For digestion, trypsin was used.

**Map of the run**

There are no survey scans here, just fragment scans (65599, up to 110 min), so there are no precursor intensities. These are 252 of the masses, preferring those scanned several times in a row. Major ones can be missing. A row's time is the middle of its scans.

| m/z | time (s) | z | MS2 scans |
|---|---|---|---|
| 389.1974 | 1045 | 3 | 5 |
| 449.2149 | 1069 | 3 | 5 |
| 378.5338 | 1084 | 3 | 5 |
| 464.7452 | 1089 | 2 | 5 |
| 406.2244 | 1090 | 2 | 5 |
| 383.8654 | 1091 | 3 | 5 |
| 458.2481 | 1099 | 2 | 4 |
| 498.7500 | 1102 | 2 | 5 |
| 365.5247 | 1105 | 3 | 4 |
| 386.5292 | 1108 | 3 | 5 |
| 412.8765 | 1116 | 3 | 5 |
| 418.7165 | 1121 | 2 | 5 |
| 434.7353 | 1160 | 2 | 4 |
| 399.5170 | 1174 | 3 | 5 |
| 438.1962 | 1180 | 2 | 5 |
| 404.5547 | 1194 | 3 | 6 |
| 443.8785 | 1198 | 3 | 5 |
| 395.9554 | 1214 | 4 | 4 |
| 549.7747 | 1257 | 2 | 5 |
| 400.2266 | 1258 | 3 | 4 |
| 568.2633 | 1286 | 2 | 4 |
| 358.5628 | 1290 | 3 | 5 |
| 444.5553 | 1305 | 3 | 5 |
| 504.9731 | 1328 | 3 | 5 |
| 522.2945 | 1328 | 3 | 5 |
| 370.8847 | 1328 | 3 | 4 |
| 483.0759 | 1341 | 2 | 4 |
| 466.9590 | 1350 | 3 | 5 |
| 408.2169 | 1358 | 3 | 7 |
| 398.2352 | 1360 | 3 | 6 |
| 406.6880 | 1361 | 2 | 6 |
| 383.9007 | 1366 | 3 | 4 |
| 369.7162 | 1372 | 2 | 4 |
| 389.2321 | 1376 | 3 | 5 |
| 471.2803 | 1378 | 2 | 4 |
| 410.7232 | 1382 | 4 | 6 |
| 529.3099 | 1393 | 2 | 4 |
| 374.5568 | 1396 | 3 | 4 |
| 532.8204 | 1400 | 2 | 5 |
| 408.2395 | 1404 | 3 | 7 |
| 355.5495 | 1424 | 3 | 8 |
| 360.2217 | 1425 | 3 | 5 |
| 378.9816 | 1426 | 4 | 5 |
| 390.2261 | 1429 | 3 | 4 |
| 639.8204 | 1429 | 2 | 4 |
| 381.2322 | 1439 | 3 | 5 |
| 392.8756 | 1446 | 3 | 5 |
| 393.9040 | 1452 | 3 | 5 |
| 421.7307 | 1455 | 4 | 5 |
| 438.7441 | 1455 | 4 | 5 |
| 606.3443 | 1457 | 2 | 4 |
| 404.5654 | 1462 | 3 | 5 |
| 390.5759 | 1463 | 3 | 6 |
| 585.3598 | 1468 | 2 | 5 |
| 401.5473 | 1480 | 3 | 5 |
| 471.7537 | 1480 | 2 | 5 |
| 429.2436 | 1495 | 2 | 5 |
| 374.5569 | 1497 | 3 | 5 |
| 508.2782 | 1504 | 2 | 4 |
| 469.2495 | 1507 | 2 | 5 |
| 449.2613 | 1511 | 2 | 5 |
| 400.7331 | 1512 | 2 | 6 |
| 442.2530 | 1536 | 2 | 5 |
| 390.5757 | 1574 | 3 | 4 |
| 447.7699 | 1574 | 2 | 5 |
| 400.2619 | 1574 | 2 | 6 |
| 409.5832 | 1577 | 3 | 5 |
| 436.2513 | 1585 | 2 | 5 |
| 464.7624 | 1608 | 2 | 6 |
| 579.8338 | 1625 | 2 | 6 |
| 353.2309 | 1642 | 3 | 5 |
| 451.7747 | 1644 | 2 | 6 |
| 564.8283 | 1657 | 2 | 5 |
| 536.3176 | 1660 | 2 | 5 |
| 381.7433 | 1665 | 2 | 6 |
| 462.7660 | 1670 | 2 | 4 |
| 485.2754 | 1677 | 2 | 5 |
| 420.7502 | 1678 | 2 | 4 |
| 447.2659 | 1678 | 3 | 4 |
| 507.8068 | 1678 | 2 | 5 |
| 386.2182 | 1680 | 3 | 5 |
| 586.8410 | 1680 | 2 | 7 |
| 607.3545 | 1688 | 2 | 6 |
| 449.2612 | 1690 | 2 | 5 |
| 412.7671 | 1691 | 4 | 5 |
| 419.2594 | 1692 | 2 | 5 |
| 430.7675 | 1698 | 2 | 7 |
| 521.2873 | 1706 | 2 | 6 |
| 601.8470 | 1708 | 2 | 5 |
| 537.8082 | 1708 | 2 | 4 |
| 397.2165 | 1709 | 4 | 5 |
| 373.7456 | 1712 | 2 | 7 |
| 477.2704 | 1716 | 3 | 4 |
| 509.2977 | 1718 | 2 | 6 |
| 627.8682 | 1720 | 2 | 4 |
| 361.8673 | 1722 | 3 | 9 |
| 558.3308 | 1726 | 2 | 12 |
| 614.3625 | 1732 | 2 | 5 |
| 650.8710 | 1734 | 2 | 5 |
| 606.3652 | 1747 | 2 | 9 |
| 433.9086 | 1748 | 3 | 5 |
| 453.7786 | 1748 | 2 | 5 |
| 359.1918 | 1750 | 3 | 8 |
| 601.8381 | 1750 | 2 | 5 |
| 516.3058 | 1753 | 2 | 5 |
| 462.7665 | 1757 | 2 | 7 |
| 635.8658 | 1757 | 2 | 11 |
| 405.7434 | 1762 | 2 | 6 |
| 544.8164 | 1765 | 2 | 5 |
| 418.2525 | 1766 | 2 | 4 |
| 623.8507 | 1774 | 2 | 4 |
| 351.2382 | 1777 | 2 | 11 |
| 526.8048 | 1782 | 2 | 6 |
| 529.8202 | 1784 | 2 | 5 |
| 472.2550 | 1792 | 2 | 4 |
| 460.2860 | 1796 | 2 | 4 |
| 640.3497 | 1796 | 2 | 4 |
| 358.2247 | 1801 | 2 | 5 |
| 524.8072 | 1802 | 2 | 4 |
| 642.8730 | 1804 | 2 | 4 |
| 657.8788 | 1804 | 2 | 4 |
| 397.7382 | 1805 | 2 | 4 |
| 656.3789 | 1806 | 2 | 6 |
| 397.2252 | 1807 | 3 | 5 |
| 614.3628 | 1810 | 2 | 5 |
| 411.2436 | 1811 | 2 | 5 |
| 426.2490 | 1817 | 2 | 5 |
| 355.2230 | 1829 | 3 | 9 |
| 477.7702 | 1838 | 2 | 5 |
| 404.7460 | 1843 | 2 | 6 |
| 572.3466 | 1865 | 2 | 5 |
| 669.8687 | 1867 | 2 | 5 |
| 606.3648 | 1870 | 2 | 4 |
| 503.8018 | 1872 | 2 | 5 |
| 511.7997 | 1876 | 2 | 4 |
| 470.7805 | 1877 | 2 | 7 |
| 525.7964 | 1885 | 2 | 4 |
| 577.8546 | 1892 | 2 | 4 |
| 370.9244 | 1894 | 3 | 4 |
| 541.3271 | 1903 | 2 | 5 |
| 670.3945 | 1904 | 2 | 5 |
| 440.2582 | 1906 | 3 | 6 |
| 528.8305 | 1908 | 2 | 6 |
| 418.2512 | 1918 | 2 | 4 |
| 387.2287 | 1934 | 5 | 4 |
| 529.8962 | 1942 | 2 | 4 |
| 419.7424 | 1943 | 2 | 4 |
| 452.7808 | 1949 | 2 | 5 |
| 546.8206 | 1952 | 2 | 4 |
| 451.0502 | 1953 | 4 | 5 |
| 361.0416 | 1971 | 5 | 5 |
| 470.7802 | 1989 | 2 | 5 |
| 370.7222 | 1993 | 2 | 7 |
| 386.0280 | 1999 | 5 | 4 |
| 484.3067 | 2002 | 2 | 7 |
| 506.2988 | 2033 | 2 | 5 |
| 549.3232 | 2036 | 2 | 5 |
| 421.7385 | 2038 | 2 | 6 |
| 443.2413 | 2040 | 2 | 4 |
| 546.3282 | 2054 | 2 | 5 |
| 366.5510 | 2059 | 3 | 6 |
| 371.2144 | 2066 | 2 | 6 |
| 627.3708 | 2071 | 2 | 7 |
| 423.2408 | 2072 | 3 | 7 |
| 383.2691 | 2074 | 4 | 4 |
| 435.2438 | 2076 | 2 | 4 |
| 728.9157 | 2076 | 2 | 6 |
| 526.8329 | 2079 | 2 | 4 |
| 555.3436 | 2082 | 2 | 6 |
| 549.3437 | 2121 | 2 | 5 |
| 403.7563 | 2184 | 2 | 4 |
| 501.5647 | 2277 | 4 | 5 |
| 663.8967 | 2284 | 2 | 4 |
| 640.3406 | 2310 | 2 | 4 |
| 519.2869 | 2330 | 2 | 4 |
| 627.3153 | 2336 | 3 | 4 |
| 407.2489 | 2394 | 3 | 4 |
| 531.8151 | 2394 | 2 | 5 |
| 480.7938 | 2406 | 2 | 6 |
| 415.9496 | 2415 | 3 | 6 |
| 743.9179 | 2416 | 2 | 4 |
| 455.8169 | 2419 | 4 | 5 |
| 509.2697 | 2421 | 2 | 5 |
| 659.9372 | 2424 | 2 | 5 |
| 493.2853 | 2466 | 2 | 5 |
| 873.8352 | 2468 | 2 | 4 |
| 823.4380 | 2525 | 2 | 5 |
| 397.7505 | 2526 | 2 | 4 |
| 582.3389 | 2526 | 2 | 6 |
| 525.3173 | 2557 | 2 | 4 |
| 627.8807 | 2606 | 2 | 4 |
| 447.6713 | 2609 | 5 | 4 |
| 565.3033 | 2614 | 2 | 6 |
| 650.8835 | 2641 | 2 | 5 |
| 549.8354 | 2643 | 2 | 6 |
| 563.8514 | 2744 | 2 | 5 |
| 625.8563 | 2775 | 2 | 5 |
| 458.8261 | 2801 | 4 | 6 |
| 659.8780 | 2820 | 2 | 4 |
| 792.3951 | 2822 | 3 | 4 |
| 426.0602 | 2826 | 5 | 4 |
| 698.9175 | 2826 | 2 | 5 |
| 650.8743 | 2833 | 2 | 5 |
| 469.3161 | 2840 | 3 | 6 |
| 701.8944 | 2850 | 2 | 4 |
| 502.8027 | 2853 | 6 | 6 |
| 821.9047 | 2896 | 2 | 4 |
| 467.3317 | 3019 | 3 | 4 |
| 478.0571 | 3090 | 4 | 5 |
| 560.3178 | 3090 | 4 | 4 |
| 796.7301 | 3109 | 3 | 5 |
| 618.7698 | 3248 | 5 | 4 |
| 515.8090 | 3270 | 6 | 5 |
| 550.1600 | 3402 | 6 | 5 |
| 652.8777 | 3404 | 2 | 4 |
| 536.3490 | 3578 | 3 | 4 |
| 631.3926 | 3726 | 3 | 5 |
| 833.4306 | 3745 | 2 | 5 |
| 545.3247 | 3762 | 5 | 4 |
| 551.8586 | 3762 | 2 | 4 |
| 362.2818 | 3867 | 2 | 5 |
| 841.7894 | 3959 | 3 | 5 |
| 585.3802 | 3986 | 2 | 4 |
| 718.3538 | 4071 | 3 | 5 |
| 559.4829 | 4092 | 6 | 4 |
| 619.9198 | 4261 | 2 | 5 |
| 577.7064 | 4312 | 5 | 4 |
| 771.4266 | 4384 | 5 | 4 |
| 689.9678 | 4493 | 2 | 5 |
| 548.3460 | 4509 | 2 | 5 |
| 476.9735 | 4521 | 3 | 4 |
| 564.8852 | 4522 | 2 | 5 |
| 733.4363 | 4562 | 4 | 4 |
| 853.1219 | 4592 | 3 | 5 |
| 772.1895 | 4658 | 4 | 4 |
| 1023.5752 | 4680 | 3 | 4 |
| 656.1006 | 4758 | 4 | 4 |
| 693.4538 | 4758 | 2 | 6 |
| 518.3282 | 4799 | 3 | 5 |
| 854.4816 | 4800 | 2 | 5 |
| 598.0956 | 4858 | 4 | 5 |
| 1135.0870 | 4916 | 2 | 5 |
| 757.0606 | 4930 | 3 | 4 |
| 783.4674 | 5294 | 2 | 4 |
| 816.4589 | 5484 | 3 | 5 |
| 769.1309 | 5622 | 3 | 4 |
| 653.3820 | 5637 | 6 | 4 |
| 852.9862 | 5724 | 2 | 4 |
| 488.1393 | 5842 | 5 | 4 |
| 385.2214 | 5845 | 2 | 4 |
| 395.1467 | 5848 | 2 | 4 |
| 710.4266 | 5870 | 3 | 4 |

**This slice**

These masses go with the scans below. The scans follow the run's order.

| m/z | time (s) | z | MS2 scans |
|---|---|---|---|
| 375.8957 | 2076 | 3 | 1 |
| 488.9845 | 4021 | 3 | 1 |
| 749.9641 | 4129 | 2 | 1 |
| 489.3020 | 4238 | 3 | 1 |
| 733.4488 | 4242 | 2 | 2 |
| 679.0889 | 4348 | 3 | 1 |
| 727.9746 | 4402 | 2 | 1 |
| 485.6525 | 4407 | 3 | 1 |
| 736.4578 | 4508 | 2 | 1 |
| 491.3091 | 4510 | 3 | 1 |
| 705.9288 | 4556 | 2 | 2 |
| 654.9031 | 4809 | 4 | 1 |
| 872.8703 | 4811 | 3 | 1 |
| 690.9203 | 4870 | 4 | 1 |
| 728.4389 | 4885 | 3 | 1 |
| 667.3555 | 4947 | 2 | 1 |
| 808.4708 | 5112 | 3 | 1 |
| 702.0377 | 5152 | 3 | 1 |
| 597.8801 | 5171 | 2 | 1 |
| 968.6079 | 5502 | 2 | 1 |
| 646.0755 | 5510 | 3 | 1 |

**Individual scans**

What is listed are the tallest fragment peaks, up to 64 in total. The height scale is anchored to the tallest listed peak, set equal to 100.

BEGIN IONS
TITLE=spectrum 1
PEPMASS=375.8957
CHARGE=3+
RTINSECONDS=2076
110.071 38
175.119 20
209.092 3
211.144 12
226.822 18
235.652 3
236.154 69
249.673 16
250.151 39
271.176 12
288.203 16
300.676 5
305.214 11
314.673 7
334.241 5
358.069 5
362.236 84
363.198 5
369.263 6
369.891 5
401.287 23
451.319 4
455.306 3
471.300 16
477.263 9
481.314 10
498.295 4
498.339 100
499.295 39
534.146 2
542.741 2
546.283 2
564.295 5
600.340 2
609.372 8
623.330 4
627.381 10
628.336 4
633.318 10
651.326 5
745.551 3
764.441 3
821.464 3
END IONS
Shortlist:
* (tmtpro)-GHEPIIR	almost certain
Peaks accounted for: 110.071 H immonium | 175.119 y1 | 211.144 int. PI | 249.673 y4^2 | 250.151 b2^2 | 271.176 y2-NH3 | 288.203 y2 | 305.214 cleaved tag | 314.673 b3^2 | 334.241 a1 | 362.236 b1 | 363.198 b4^2 | 369.891 p-H2O^3 | 401.287 y3 | 471.300 a2 | 481.314 y4-NH3 | 498.339 y4 | 499.295 b2 | 600.340 a3 | 609.372 y5-H2O | 627.381 y5 | 628.336 b3 | 764.441 y6

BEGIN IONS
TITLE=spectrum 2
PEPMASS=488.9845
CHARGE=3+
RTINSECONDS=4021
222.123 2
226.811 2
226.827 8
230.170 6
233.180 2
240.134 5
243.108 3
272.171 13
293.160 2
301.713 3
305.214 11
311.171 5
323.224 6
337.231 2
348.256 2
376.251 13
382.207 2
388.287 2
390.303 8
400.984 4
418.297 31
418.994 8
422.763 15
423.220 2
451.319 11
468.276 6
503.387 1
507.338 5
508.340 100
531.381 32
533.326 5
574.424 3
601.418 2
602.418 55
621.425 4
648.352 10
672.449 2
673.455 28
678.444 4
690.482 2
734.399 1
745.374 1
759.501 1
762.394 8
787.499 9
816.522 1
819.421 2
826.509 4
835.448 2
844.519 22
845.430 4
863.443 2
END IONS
Shortlist:
* (tmtpro)-ILAANGIGK(tmtpro)	almost certain
Peaks accounted for: 243.108 int. ANG | 305.214 cleaved tag | 390.303 a1 | 418.297 b1 | 451.319 y1 | 503.387 a2 | 508.340 y2 | 531.381 b2 | 574.424 a3 | 602.418 b3 | 621.425 y3 | 673.455 b4 | 678.444 y4 | 759.501 a5 | 787.499 b5 | 816.522 a6 | 826.509 b6-H2O | 844.519 b6

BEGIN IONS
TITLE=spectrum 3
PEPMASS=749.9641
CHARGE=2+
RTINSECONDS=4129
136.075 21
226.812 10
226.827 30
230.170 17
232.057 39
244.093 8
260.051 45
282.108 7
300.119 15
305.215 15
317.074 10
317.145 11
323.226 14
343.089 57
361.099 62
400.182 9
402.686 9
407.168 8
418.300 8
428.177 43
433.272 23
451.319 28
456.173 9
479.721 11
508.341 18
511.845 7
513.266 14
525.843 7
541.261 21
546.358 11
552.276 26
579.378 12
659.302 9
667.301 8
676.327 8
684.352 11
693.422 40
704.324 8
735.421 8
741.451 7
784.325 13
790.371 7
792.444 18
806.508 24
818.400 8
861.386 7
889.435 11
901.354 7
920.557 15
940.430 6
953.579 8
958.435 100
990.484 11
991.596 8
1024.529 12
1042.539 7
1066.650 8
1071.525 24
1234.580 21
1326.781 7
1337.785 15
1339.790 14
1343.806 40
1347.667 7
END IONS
Shortlist:
* (tmtpro)-QLFLNAGK(tmtpro)	almost certain
Peaks accounted for: 305.215 cleaved tag | 433.272 b1 | 451.319 y1 | 508.341 y2 | 546.358 b2 | 579.378 y3 | 693.422 b3 | 741.451 p-NH3^2 | 806.508 b4 | 920.557 b5 | 953.579 y6 | 991.596 b6 | 1066.650 y7

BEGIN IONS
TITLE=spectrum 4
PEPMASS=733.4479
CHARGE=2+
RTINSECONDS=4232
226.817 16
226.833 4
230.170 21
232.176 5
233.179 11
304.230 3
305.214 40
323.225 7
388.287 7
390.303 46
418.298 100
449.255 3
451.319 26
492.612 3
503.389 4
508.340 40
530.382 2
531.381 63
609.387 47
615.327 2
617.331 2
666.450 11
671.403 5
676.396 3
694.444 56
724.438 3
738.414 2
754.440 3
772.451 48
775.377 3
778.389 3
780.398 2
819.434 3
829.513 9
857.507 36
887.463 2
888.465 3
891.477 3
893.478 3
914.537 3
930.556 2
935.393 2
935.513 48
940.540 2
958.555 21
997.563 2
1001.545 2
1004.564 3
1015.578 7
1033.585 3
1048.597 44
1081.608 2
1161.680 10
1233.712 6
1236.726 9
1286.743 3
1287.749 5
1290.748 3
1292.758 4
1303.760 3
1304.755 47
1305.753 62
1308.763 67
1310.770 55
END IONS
Shortlist:
* (tmtpro)-ILYYTGK(tmtpro)	almost certain
Peaks accounted for: 305.214 cleaved tag | 390.303 a1 | 418.298 b1 | 451.319 y1 | 503.389 a2 | 508.340 y2 | 531.381 b2 | 609.387 y3 | 666.450 a3 | 694.444 b3 | 724.438 p-H2O^2 | 754.440 y4-H2O | 772.451 y4 | 829.513 a4 | 857.507 b4 | 930.556 a5 | 935.513 y5 | 940.540 b5-H2O | 958.555 b5 | 997.563 b6-H2O | 1015.578 b6 | 1048.597 y6

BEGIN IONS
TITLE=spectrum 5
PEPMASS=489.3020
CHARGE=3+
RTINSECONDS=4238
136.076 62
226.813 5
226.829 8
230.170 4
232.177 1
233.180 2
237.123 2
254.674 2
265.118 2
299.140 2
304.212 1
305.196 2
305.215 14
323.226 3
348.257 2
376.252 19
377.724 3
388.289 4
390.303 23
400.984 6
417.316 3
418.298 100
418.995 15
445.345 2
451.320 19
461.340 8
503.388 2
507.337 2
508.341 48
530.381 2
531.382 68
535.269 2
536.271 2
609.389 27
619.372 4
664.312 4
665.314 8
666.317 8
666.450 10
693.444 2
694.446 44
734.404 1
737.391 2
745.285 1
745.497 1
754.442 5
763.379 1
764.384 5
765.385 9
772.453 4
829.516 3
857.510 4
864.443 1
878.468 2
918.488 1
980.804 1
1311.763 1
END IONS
The same neutral mass as scan 4, in a different charge state and at about the same time. Recurring here: scan 4's b1, b2, b3, b4, y1, y2, y3 and y4.
Shortlist:
* (tmtpro)-ILYYTGK(tmtpro)	almost certain
Peaks accounted for: 136.076 Y immonium | 237.123 int. YT-CO | 254.674 y2^2 | 265.118 int. YT | 305.196 y3^2 | 305.215 cleaved tag | 377.724 y4-H2O^2 | 390.303 a1 | 418.298 b1 | 451.320 y1 | 503.388 a2 | 508.341 y2 | 531.382 b2 | 609.389 y3 | 666.450 a3 | 694.446 b3 | 754.442 y4-H2O | 772.453 y4 | 829.516 a4 | 857.510 b4 | 918.488 y5-NH3

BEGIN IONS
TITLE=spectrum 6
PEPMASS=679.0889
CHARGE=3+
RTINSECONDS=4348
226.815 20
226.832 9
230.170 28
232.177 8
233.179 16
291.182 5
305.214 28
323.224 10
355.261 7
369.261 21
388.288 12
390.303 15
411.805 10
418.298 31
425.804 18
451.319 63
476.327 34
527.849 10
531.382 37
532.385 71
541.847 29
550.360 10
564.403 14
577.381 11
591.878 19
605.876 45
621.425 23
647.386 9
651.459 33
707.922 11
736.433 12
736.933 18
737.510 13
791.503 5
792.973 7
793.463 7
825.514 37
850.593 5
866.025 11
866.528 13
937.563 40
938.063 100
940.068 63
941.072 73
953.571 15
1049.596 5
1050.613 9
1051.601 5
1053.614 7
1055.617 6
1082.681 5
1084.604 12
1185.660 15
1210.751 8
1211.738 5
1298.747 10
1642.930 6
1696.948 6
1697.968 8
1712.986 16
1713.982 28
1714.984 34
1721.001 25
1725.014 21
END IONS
Shortlist:
* (tmtpro)-K(tmtpro)ITMQFGGLK(tmtpro)	almost certain
Peaks accounted for: 305.214 cleaved tag | 369.261 b1^2 | 425.804 b2^2 | 451.319 y1 | 476.327 b3^2 | 541.847 b4^2 | 564.403 y2 | 605.876 b5^2 | 621.425 y3 | 707.922 b7^2 | 736.433 b8^2 | 736.933 b8^2 M+1 | 737.510 b1 | 792.973 b9^2 | 825.514 y5 | 850.593 b2 | 953.571 y6 | 1082.681 b4 | 1084.604 y7 | 1185.660 y8 | 1210.751 b5 | 1298.747 y9

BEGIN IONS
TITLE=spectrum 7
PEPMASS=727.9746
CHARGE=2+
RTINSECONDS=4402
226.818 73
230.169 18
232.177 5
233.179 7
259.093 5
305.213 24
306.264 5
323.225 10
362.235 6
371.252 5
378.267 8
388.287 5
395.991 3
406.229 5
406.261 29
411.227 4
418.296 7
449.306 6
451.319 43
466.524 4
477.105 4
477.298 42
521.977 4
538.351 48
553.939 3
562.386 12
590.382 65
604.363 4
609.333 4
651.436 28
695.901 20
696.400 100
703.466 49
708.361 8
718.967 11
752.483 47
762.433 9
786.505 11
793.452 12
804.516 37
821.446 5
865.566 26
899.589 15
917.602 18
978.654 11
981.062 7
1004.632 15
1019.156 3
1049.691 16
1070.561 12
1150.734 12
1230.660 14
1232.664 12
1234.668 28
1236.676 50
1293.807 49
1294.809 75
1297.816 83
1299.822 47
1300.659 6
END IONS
Shortlist:
* (tmtpro)-TALLTLSK(tmtpro)	almost certain
Peaks accounted for: 305.213 cleaved tag | 378.267 a1 | 406.261 b1 | 449.306 a2 | 451.319 y1 | 477.298 b2 | 538.351 y2 | 562.386 a3 | 590.382 b3 | 651.436 y3 | 703.466 b4 | 718.967 p-H2O^2 | 752.483 y4 | 786.505 b5-H2O | 804.516 b5 | 865.566 y5 | 899.589 b6-H2O | 917.602 b6 | 978.654 y6 | 1004.632 b7 | 1049.691 y7

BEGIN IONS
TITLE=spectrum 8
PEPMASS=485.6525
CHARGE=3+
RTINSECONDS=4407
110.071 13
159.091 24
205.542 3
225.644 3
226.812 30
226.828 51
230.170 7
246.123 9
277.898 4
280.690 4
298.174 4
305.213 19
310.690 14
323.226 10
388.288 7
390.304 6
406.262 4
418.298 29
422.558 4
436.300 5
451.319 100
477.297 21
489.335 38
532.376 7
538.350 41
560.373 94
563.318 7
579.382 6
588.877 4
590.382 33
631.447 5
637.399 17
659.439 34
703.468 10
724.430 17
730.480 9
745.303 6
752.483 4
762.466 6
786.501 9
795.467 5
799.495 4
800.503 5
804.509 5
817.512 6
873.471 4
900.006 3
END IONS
Same neutral mass as scan 7, at another charge and at about the same time. Shared peaks include scan 7's b1, b2, b3, b4, b5, y1, y2 and y4.
Shortlist:
* (tmtpro)-TALLTLSK(tmtpro)	almost certain
Peaks accounted for: 305.213 cleaved tag | 406.262 b1 | 451.319 y1 | 477.297 b2 | 538.350 y2 | 590.382 b3 | 703.468 b4 | 752.483 y4 | 786.501 b5-H2O | 804.509 b5
Further peaks fit a co-eluting peptide: (tmtpro)-IAAVASWK(tmtpro)/3 at m/z 485.31, with 489.335 b2 | 560.373 b3 | 637.399 y2 | 659.439 b4 | 724.430 y3 | 730.480 b5 | 795.467 y4 | 817.512 b6

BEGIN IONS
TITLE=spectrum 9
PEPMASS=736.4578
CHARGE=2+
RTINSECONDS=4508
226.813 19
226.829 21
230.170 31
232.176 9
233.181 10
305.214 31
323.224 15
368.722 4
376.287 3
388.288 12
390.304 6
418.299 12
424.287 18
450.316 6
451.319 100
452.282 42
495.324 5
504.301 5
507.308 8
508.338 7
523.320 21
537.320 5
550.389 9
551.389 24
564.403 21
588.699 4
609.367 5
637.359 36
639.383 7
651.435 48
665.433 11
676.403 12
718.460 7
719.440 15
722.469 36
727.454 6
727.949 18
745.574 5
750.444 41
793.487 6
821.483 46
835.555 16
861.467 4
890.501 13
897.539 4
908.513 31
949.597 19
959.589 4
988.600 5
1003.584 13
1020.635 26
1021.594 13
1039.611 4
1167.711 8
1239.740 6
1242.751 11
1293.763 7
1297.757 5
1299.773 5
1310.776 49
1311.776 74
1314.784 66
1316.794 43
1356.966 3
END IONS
Shortlist:
* (tmtpro)-FANLASIK(tmtpro)	almost certain
Peaks accounted for: 305.214 cleaved tag | 424.287 a1 | 451.319 y1 | 452.282 b1 | 495.324 a2 | 523.320 b2 | 564.403 y2 | 609.367 a3 | 637.359 b3 | 651.435 y3 | 722.469 y4 | 727.454 p-H2O^2 | 727.949 p-NH3^2 | 750.444 b4 | 793.487 a5 | 821.483 b5 | 835.555 y5 | 890.501 b6-H2O | 908.513 b6 | 949.597 y6 | 1003.584 b7-H2O | 1020.635 y7 | 1021.594 b7

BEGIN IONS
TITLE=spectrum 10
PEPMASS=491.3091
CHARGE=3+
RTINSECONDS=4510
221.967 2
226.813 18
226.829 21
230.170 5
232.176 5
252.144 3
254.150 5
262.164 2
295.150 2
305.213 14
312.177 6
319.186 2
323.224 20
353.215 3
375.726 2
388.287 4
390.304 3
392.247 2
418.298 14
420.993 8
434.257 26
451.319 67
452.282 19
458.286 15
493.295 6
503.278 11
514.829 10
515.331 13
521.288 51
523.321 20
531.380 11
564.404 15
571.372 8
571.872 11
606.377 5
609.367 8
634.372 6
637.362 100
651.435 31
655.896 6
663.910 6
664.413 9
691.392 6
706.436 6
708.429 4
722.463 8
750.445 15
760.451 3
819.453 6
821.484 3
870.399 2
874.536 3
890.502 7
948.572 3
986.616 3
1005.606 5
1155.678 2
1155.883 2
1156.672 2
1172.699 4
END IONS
The same neutral mass as scan 9, at another charge and at about the same time. The peaks in common include that scan's b1, b2, b3, b4, b5, y1, y2 and y3.
Shortlist:
* (tmtpro)-FANLASIK(tmtpro)	almost certain
Peaks accounted for: 305.213 cleaved tag | 451.319 y1 | 452.282 b1 | 523.321 b2 | 564.404 y2 | 609.367 a3 | 637.362 b3 | 651.435 y3 | 750.445 b4 | 821.484 b5 | 890.502 b6-H2O

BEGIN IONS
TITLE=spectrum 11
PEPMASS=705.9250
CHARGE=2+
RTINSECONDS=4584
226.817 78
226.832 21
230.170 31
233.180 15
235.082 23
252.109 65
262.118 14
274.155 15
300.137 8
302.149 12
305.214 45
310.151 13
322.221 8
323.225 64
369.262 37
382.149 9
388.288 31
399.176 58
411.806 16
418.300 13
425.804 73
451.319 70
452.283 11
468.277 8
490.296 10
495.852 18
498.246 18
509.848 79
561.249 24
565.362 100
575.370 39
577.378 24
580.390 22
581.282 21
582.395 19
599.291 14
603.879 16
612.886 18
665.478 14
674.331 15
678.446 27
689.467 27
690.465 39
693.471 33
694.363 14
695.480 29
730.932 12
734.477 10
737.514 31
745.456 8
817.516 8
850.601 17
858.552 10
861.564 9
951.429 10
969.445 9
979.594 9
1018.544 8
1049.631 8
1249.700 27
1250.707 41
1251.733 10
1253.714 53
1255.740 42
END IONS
Shortlist:
* (tmtpro)-K(tmtpro)IPAMGW	more likely than not
Peaks accounted for: 262.118 y2 | 305.214 cleaved tag | 509.848 b4^2 | 561.249 y5 | 575.370 b5^2 | 603.879 b6^2 | 674.331 y6 | 737.514 b1 | 850.601 b2

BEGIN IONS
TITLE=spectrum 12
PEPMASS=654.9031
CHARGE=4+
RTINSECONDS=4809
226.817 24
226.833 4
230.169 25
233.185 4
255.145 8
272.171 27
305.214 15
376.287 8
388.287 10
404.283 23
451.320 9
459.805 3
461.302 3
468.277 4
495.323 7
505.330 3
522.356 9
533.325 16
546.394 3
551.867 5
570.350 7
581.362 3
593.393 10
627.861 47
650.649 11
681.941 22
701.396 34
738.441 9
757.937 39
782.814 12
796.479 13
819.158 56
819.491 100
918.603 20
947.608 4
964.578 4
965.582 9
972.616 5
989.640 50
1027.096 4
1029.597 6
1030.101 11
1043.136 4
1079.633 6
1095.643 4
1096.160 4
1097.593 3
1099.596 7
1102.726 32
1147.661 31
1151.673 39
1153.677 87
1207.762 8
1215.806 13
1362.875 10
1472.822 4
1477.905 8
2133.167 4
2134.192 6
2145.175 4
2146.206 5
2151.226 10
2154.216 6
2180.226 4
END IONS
Shortlist:
* (tmtpro)-VESSK(tmtpro)DFLIATLK(tmtpro)PR	almost certain
Peaks accounted for: 255.145 y2-NH3 | 272.171 y2 | 305.214 cleaved tag | 376.287 a1 | 404.283 b1 | 459.805 y5^2 | 495.323 y6^2 | 505.330 a2 | 533.325 b2 | 546.394 int. LK(tmtpro) | 551.867 y7^2 | 570.350 b5^2 | 627.861 b6^2 | 650.649 p-NH3^4 | 681.941 y9^2 | 701.396 b7^2 | 738.441 y14^3 | 757.937 b8^2 | 918.603 y5 | 972.616 y6-NH3 | 989.640 y6 | 1102.726 y7 | 1215.806 y8 | 1362.875 y9 | 1477.905 y10

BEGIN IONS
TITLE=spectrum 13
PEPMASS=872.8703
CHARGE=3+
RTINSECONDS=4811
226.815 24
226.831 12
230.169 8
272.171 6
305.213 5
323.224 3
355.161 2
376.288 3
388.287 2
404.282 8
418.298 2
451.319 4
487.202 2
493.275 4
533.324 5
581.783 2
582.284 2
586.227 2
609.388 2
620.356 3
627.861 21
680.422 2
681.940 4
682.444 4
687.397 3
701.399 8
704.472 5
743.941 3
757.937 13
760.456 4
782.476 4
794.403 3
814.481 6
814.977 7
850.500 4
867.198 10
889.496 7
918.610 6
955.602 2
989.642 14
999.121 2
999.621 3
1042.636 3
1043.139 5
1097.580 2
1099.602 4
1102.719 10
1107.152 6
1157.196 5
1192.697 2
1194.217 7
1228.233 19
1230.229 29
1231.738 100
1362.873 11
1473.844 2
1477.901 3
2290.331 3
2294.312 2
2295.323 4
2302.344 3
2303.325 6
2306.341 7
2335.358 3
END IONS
Same neutral mass as scan 12, in a different charge state and at about the same time. Recurring here: scan 12's b8^2, y2, y5, y6, y7, y9, y9^2 and y10.
Shortlist:
* (tmtpro)-VESSK(tmtpro)DFLIATLK(tmtpro)PR	almost certain
Peaks accounted for: 272.171 y2 | 305.213 cleaved tag | 376.288 a1 | 404.282 b1 | 533.324 b2 | 620.356 b3 | 627.861 b6^2 | 681.940 y9^2 | 682.444 y9^2 M+1 | 701.399 b7^2 | 704.472 y3 | 757.937 b8^2 | 814.481 b9^2 | 814.977 b9^2 M+1 | 867.198 p-NH3^3 | 918.610 y5 | 955.602 y11^2 | 989.642 y6 | 999.121 y12^2 | 999.621 y12^2 M+1 | 1042.636 y13^2 | 1043.139 y13^2 M+1 | 1102.719 y7 | 1107.152 y14^2 | 1362.873 y9 | 1477.901 y10

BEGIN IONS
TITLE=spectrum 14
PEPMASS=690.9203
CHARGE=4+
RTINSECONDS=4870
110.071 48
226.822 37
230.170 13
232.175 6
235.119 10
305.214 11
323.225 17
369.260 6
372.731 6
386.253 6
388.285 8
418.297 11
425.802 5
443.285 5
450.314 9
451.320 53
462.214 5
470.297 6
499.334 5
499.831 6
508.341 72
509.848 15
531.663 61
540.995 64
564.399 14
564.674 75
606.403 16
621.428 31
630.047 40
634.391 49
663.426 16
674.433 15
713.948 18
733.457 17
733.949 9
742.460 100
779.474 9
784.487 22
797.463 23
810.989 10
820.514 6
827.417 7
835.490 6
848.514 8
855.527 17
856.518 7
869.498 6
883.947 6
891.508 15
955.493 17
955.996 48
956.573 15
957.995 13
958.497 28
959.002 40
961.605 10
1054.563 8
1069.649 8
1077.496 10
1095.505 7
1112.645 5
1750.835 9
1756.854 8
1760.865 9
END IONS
Shortlist:
* (tmtpro)-K(tmtpro)LFTLNTGHAITAYLGK(tmtpro)	almost certain
Peaks accounted for: 110.071 H immonium | 305.214 cleaved tag | 369.260 b1^2 | 425.802 b2^2 | 451.320 y1 | 499.334 b3^2 | 499.831 b3^2 M+1 | 508.341 y2 | 540.995 b9^3 | 564.674 b10^3 | 606.403 b5^2 | 621.428 y3 | 663.426 b6^2 | 713.948 b7^2 | 733.457 b8-H2O^2 | 733.949 b8-NH3^2 | 742.460 b8^2 | 784.487 y4 | 810.989 b9^2 | 855.527 y5 | 956.573 y6 | 1069.649 y7

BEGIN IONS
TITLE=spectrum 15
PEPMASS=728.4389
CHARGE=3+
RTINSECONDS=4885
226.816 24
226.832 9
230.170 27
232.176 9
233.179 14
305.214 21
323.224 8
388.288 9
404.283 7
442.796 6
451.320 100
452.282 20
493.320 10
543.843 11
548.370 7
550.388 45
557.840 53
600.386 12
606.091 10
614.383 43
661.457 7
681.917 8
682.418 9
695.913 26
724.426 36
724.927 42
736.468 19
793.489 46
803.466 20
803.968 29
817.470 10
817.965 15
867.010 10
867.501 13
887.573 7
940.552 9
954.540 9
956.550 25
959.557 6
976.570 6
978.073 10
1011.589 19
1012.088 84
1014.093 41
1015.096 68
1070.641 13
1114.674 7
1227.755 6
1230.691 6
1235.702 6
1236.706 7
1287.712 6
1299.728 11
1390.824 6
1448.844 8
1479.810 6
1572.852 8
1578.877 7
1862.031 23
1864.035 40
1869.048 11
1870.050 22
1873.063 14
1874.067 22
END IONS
Shortlist:
* (tmtpro)-FK(tmtpro)TELYGWVK(tmtpro)	almost certain
Peaks accounted for: 305.214 cleaved tag | 442.796 b2^2 | 451.320 y1 | 452.282 b1 | 493.320 b3^2 | 550.388 y2 | 557.840 b4^2 | 614.383 b5^2 | 695.913 b6^2 | 724.426 b7^2 | 724.927 b7^2 M+1 | 736.468 y3 | 793.489 y4 | 817.470 b8^2 | 817.965 b8^2 M+1 | 956.550 y5 | 1114.674 b4 | 1227.755 b5 | 1299.728 y8 | 1390.824 b6

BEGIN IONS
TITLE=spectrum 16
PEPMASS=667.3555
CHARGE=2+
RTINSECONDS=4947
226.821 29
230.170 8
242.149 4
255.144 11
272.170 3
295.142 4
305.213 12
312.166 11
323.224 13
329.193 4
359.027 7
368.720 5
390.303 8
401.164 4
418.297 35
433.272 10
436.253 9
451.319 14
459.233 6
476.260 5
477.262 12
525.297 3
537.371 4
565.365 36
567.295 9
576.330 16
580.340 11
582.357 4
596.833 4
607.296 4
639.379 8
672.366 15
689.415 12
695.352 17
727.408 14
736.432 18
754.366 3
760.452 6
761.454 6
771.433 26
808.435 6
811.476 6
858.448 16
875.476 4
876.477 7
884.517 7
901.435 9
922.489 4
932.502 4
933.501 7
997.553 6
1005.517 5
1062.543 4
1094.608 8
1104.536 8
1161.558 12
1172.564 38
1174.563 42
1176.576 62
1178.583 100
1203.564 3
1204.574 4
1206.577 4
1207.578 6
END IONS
Shortlist:
* (tmtpro)-QFFMFGPR	highly likely
Peaks accounted for: 255.144 y2-NH3 | 272.170 y2 | 305.213 cleaved tag | 312.166 y3-NH3 | 329.193 y3 | 433.272 b1 | 459.233 y4-NH3 | 476.260 y4 | 580.340 b2 | 607.296 y5 | 727.408 b3 | 754.366 y6 | 858.448 b4 | 901.435 y7 | 1005.517 b5 | 1062.543 b6

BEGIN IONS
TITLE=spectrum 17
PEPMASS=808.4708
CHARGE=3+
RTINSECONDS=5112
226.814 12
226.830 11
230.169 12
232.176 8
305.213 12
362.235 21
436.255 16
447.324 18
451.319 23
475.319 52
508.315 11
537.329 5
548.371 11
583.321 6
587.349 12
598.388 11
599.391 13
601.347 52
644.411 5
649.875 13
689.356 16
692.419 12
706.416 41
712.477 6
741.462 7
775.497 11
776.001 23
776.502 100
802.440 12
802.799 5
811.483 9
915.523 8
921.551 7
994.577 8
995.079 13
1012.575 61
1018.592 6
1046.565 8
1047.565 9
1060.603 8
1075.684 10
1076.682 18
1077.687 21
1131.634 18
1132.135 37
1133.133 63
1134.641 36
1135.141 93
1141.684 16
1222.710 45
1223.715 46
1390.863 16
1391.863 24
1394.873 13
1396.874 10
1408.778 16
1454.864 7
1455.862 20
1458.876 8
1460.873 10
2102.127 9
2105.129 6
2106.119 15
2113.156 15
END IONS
Shortlist:
* (tmtpro)-MFK(tmtpro)GEPLPLLSQVAER	almost certain
Peaks accounted for: 305.213 cleaved tag | 436.255 b1 | 508.315 b3^2 | 583.321 b2 | 601.347 b5^2 | 649.875 b6^2 | 689.356 y6 | 706.416 b7^2 | 802.440 y7 | 802.799 p-NH3^3 | 811.483 b9^2 | 915.523 y8 | 994.577 y15^2 | 995.079 y15^2 M+1 | 1012.575 y9 | 1222.710 y11 | 1223.715 y11 M+1 | 1408.778 y13

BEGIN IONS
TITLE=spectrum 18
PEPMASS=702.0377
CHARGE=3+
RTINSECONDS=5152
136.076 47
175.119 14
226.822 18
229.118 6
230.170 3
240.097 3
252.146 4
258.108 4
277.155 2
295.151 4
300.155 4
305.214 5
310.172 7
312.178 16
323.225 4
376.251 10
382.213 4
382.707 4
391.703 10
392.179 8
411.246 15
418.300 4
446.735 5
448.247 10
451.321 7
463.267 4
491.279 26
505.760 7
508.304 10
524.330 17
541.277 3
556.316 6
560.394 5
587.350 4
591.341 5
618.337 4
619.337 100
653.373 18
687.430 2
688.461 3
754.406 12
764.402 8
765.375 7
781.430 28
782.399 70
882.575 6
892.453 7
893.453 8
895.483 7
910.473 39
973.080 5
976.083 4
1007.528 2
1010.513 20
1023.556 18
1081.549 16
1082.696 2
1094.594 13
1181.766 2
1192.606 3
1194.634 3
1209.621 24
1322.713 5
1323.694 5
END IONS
Shortlist:
* (tmtpro)-ADQYLDALEQEIVHR	almost certain
Peaks accounted for: 136.076 Y immonium | 175.119 y1 | 229.118 int. LD | 240.097 int. EQ-H2O | 258.108 int. EQ | 277.155 int. YL | 295.151 y2-NH3 | 300.155 int. LDA | 305.214 cleaved tag | 312.178 y2 | 376.251 b1 | 382.213 y6-H2O^2 | 382.707 y6-NH3^2 | 392.179 int. YLD | 411.246 y3 | 446.735 y7-H2O^2 | 491.279 b2 | 524.330 y4 | 591.341 a3 | 619.337 b3 | 653.373 y5 | 754.406 a4 | 765.375 b4-NH3 | 781.430 y6 | 782.399 b4 | 893.453 y7-NH3 | 895.483 b5 | 910.473 y7 | 1010.513 b6 | 1023.556 y8 | 1081.549 b7 | 1094.594 y9 | 1192.606 y10-NH3 | 1194.634 b8 | 1209.621 y10 | 1322.713 y11

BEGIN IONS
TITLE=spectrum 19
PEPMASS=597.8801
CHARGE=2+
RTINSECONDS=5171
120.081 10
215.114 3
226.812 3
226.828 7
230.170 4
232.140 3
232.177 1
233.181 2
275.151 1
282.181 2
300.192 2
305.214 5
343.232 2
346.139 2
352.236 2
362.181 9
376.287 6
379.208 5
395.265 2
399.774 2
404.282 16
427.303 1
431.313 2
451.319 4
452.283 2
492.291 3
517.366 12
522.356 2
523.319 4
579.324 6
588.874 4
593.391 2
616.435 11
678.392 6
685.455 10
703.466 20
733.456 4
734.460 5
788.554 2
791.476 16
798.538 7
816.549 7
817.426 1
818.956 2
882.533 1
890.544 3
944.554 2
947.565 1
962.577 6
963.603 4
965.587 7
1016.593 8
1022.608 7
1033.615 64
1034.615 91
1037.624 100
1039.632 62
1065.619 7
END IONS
Shortlist:
* (tmtpro)-VLVSIFGR	almost certain
Peaks accounted for: 120.081 F immonium | 215.114 y2-NH3 | 232.140 y2 | 282.181 int. LVS-H2O | 300.192 int. LVS | 305.214 cleaved tag | 362.181 y3-NH3 | 376.287 a1 | 379.208 y3 | 404.282 b1 | 492.291 y4 | 517.366 b2 | 579.324 y5 | 588.874 p-H2O^2 | 616.435 b3 | 678.392 y6 | 685.455 b4-H2O | 703.466 b4 | 788.554 a5 | 791.476 y7 | 798.538 b5-H2O | 816.549 b5

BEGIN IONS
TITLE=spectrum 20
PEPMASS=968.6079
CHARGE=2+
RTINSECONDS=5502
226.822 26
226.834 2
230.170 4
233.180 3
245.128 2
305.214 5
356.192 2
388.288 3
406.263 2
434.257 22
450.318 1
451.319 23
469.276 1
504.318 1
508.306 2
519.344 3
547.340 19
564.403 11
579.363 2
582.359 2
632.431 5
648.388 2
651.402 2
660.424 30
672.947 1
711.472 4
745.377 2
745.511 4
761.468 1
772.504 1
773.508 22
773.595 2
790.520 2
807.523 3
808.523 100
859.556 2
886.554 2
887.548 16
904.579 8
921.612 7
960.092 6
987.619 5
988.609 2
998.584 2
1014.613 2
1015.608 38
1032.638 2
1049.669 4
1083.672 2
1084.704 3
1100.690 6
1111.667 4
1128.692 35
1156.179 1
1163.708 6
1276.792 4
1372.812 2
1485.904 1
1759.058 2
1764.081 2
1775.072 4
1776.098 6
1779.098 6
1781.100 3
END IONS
Shortlist:
* (tmtpro)-ELLLNQIPFLK(tmtpro)	almost certain
Peaks accounted for: 245.128 int. PF | 305.214 cleaved tag | 356.192 int. LNQ | 406.263 a1 | 434.257 b1 | 451.319 y1 | 469.276 int. LLNQ | 519.344 a2 | 547.340 b2 | 564.403 y2 | 582.359 y7^2 | 632.431 a3 | 660.424 b3 | 711.472 y3 | 745.511 a4 | 773.508 b4 | 808.523 y4 | 859.556 a5 | 887.548 b5 | 904.579 y5-NH3 | 921.612 y5 | 960.092 p-NH3^2 | 987.619 a6 | 998.584 b6-NH3 | 1015.608 b6 | 1032.638 y6-NH3 | 1049.669 y6 | 1111.667 b7-NH3 | 1128.692 b7 | 1163.708 y7 | 1276.792 y8 | 1372.812 b9 | 1485.904 b10

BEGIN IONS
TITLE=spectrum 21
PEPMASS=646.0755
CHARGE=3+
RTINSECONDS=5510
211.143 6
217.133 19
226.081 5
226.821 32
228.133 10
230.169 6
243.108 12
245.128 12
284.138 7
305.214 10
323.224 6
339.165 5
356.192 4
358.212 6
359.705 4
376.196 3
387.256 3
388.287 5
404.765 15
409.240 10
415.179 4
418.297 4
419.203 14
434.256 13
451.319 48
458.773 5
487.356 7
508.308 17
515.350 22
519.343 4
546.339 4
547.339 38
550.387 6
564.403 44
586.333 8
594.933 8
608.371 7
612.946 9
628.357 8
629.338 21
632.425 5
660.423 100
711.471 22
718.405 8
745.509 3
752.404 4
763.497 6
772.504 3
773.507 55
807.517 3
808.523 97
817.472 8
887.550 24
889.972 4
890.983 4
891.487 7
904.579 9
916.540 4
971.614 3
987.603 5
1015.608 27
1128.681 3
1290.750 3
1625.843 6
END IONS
Same neutral mass as scan 20, in a different charge state and at about the same time. The peaks in common include scan 20's b3, b4, b5, b6, y1, y2, y3 and y4.
Shortlist:
* (tmtpro)-ELLLNQIPFLK(tmtpro)	almost certain
Peaks accounted for: 211.143 int. IP | 217.133 int. PF-CO | 228.133 int. LN | 243.108 int. NQ | 245.128 int. PF | 305.214 cleaved tag | 356.192 int. LNQ | 358.212 int. IPF | 404.765 y4^2 | 434.256 b1 | 451.319 y1 | 519.343 a2 | 547.339 b2 | 564.403 y2 | 632.425 a3 | 660.423 b3 | 711.471 y3 | 745.509 a4 | 773.507 b4 | 808.523 y4 | 887.550 b5 | 904.579 y5-NH3 | 1015.608 b6

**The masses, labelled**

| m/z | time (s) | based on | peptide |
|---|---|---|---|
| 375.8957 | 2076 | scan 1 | (tmtpro)-GHEPIIR |
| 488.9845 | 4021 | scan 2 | (tmtpro)-ILAANGIGK(tmtpro) |
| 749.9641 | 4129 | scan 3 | (tmtpro)-QLFLNAGK(tmtpro) |
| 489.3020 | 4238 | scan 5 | (tmtpro)-ILYYTGK(tmtpro) |
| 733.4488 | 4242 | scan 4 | (tmtpro)-ILYYTGK(tmtpro) |
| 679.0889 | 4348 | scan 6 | (tmtpro)-K(tmtpro)ITMQFGGLK(tmtpro) |
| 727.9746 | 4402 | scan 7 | (tmtpro)-TALLTLSK(tmtpro) |
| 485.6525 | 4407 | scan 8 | (tmtpro)-TALLTLSK(tmtpro) |
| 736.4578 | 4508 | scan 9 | (tmtpro)-FANLASIK(tmtpro) |
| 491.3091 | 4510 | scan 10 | (tmtpro)-FANLASIK(tmtpro) |
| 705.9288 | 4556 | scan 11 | (tmtpro)-K(tmtpro)IPAMGW (uncertain) |
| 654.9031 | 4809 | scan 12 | (tmtpro)-VESSK(tmtpro)DFLIATLK(tmtpro)PR |
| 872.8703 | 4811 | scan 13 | (tmtpro)-VESSK(tmtpro)DFLIATLK(tmtpro)PR |
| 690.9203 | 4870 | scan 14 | (tmtpro)-K(tmtpro)LFTLNTGHAITAYLGK(tmtpro) |
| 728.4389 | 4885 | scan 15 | (tmtpro)-FK(tmtpro)TELYGWVK(tmtpro) |
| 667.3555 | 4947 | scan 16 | (tmtpro)-QFFMFGPR |
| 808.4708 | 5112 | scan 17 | (tmtpro)-MFK(tmtpro)GEPLPLLSQVAER |
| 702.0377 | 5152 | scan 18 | (tmtpro)-ADQYLDALEQEIVHR |
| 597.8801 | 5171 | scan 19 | (tmtpro)-VLVSIFGR |
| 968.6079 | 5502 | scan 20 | (tmtpro)-ELLLNQIPFLK(tmtpro) |
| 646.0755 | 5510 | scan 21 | (tmtpro)-ELLLNQIPFLK(tmtpro) |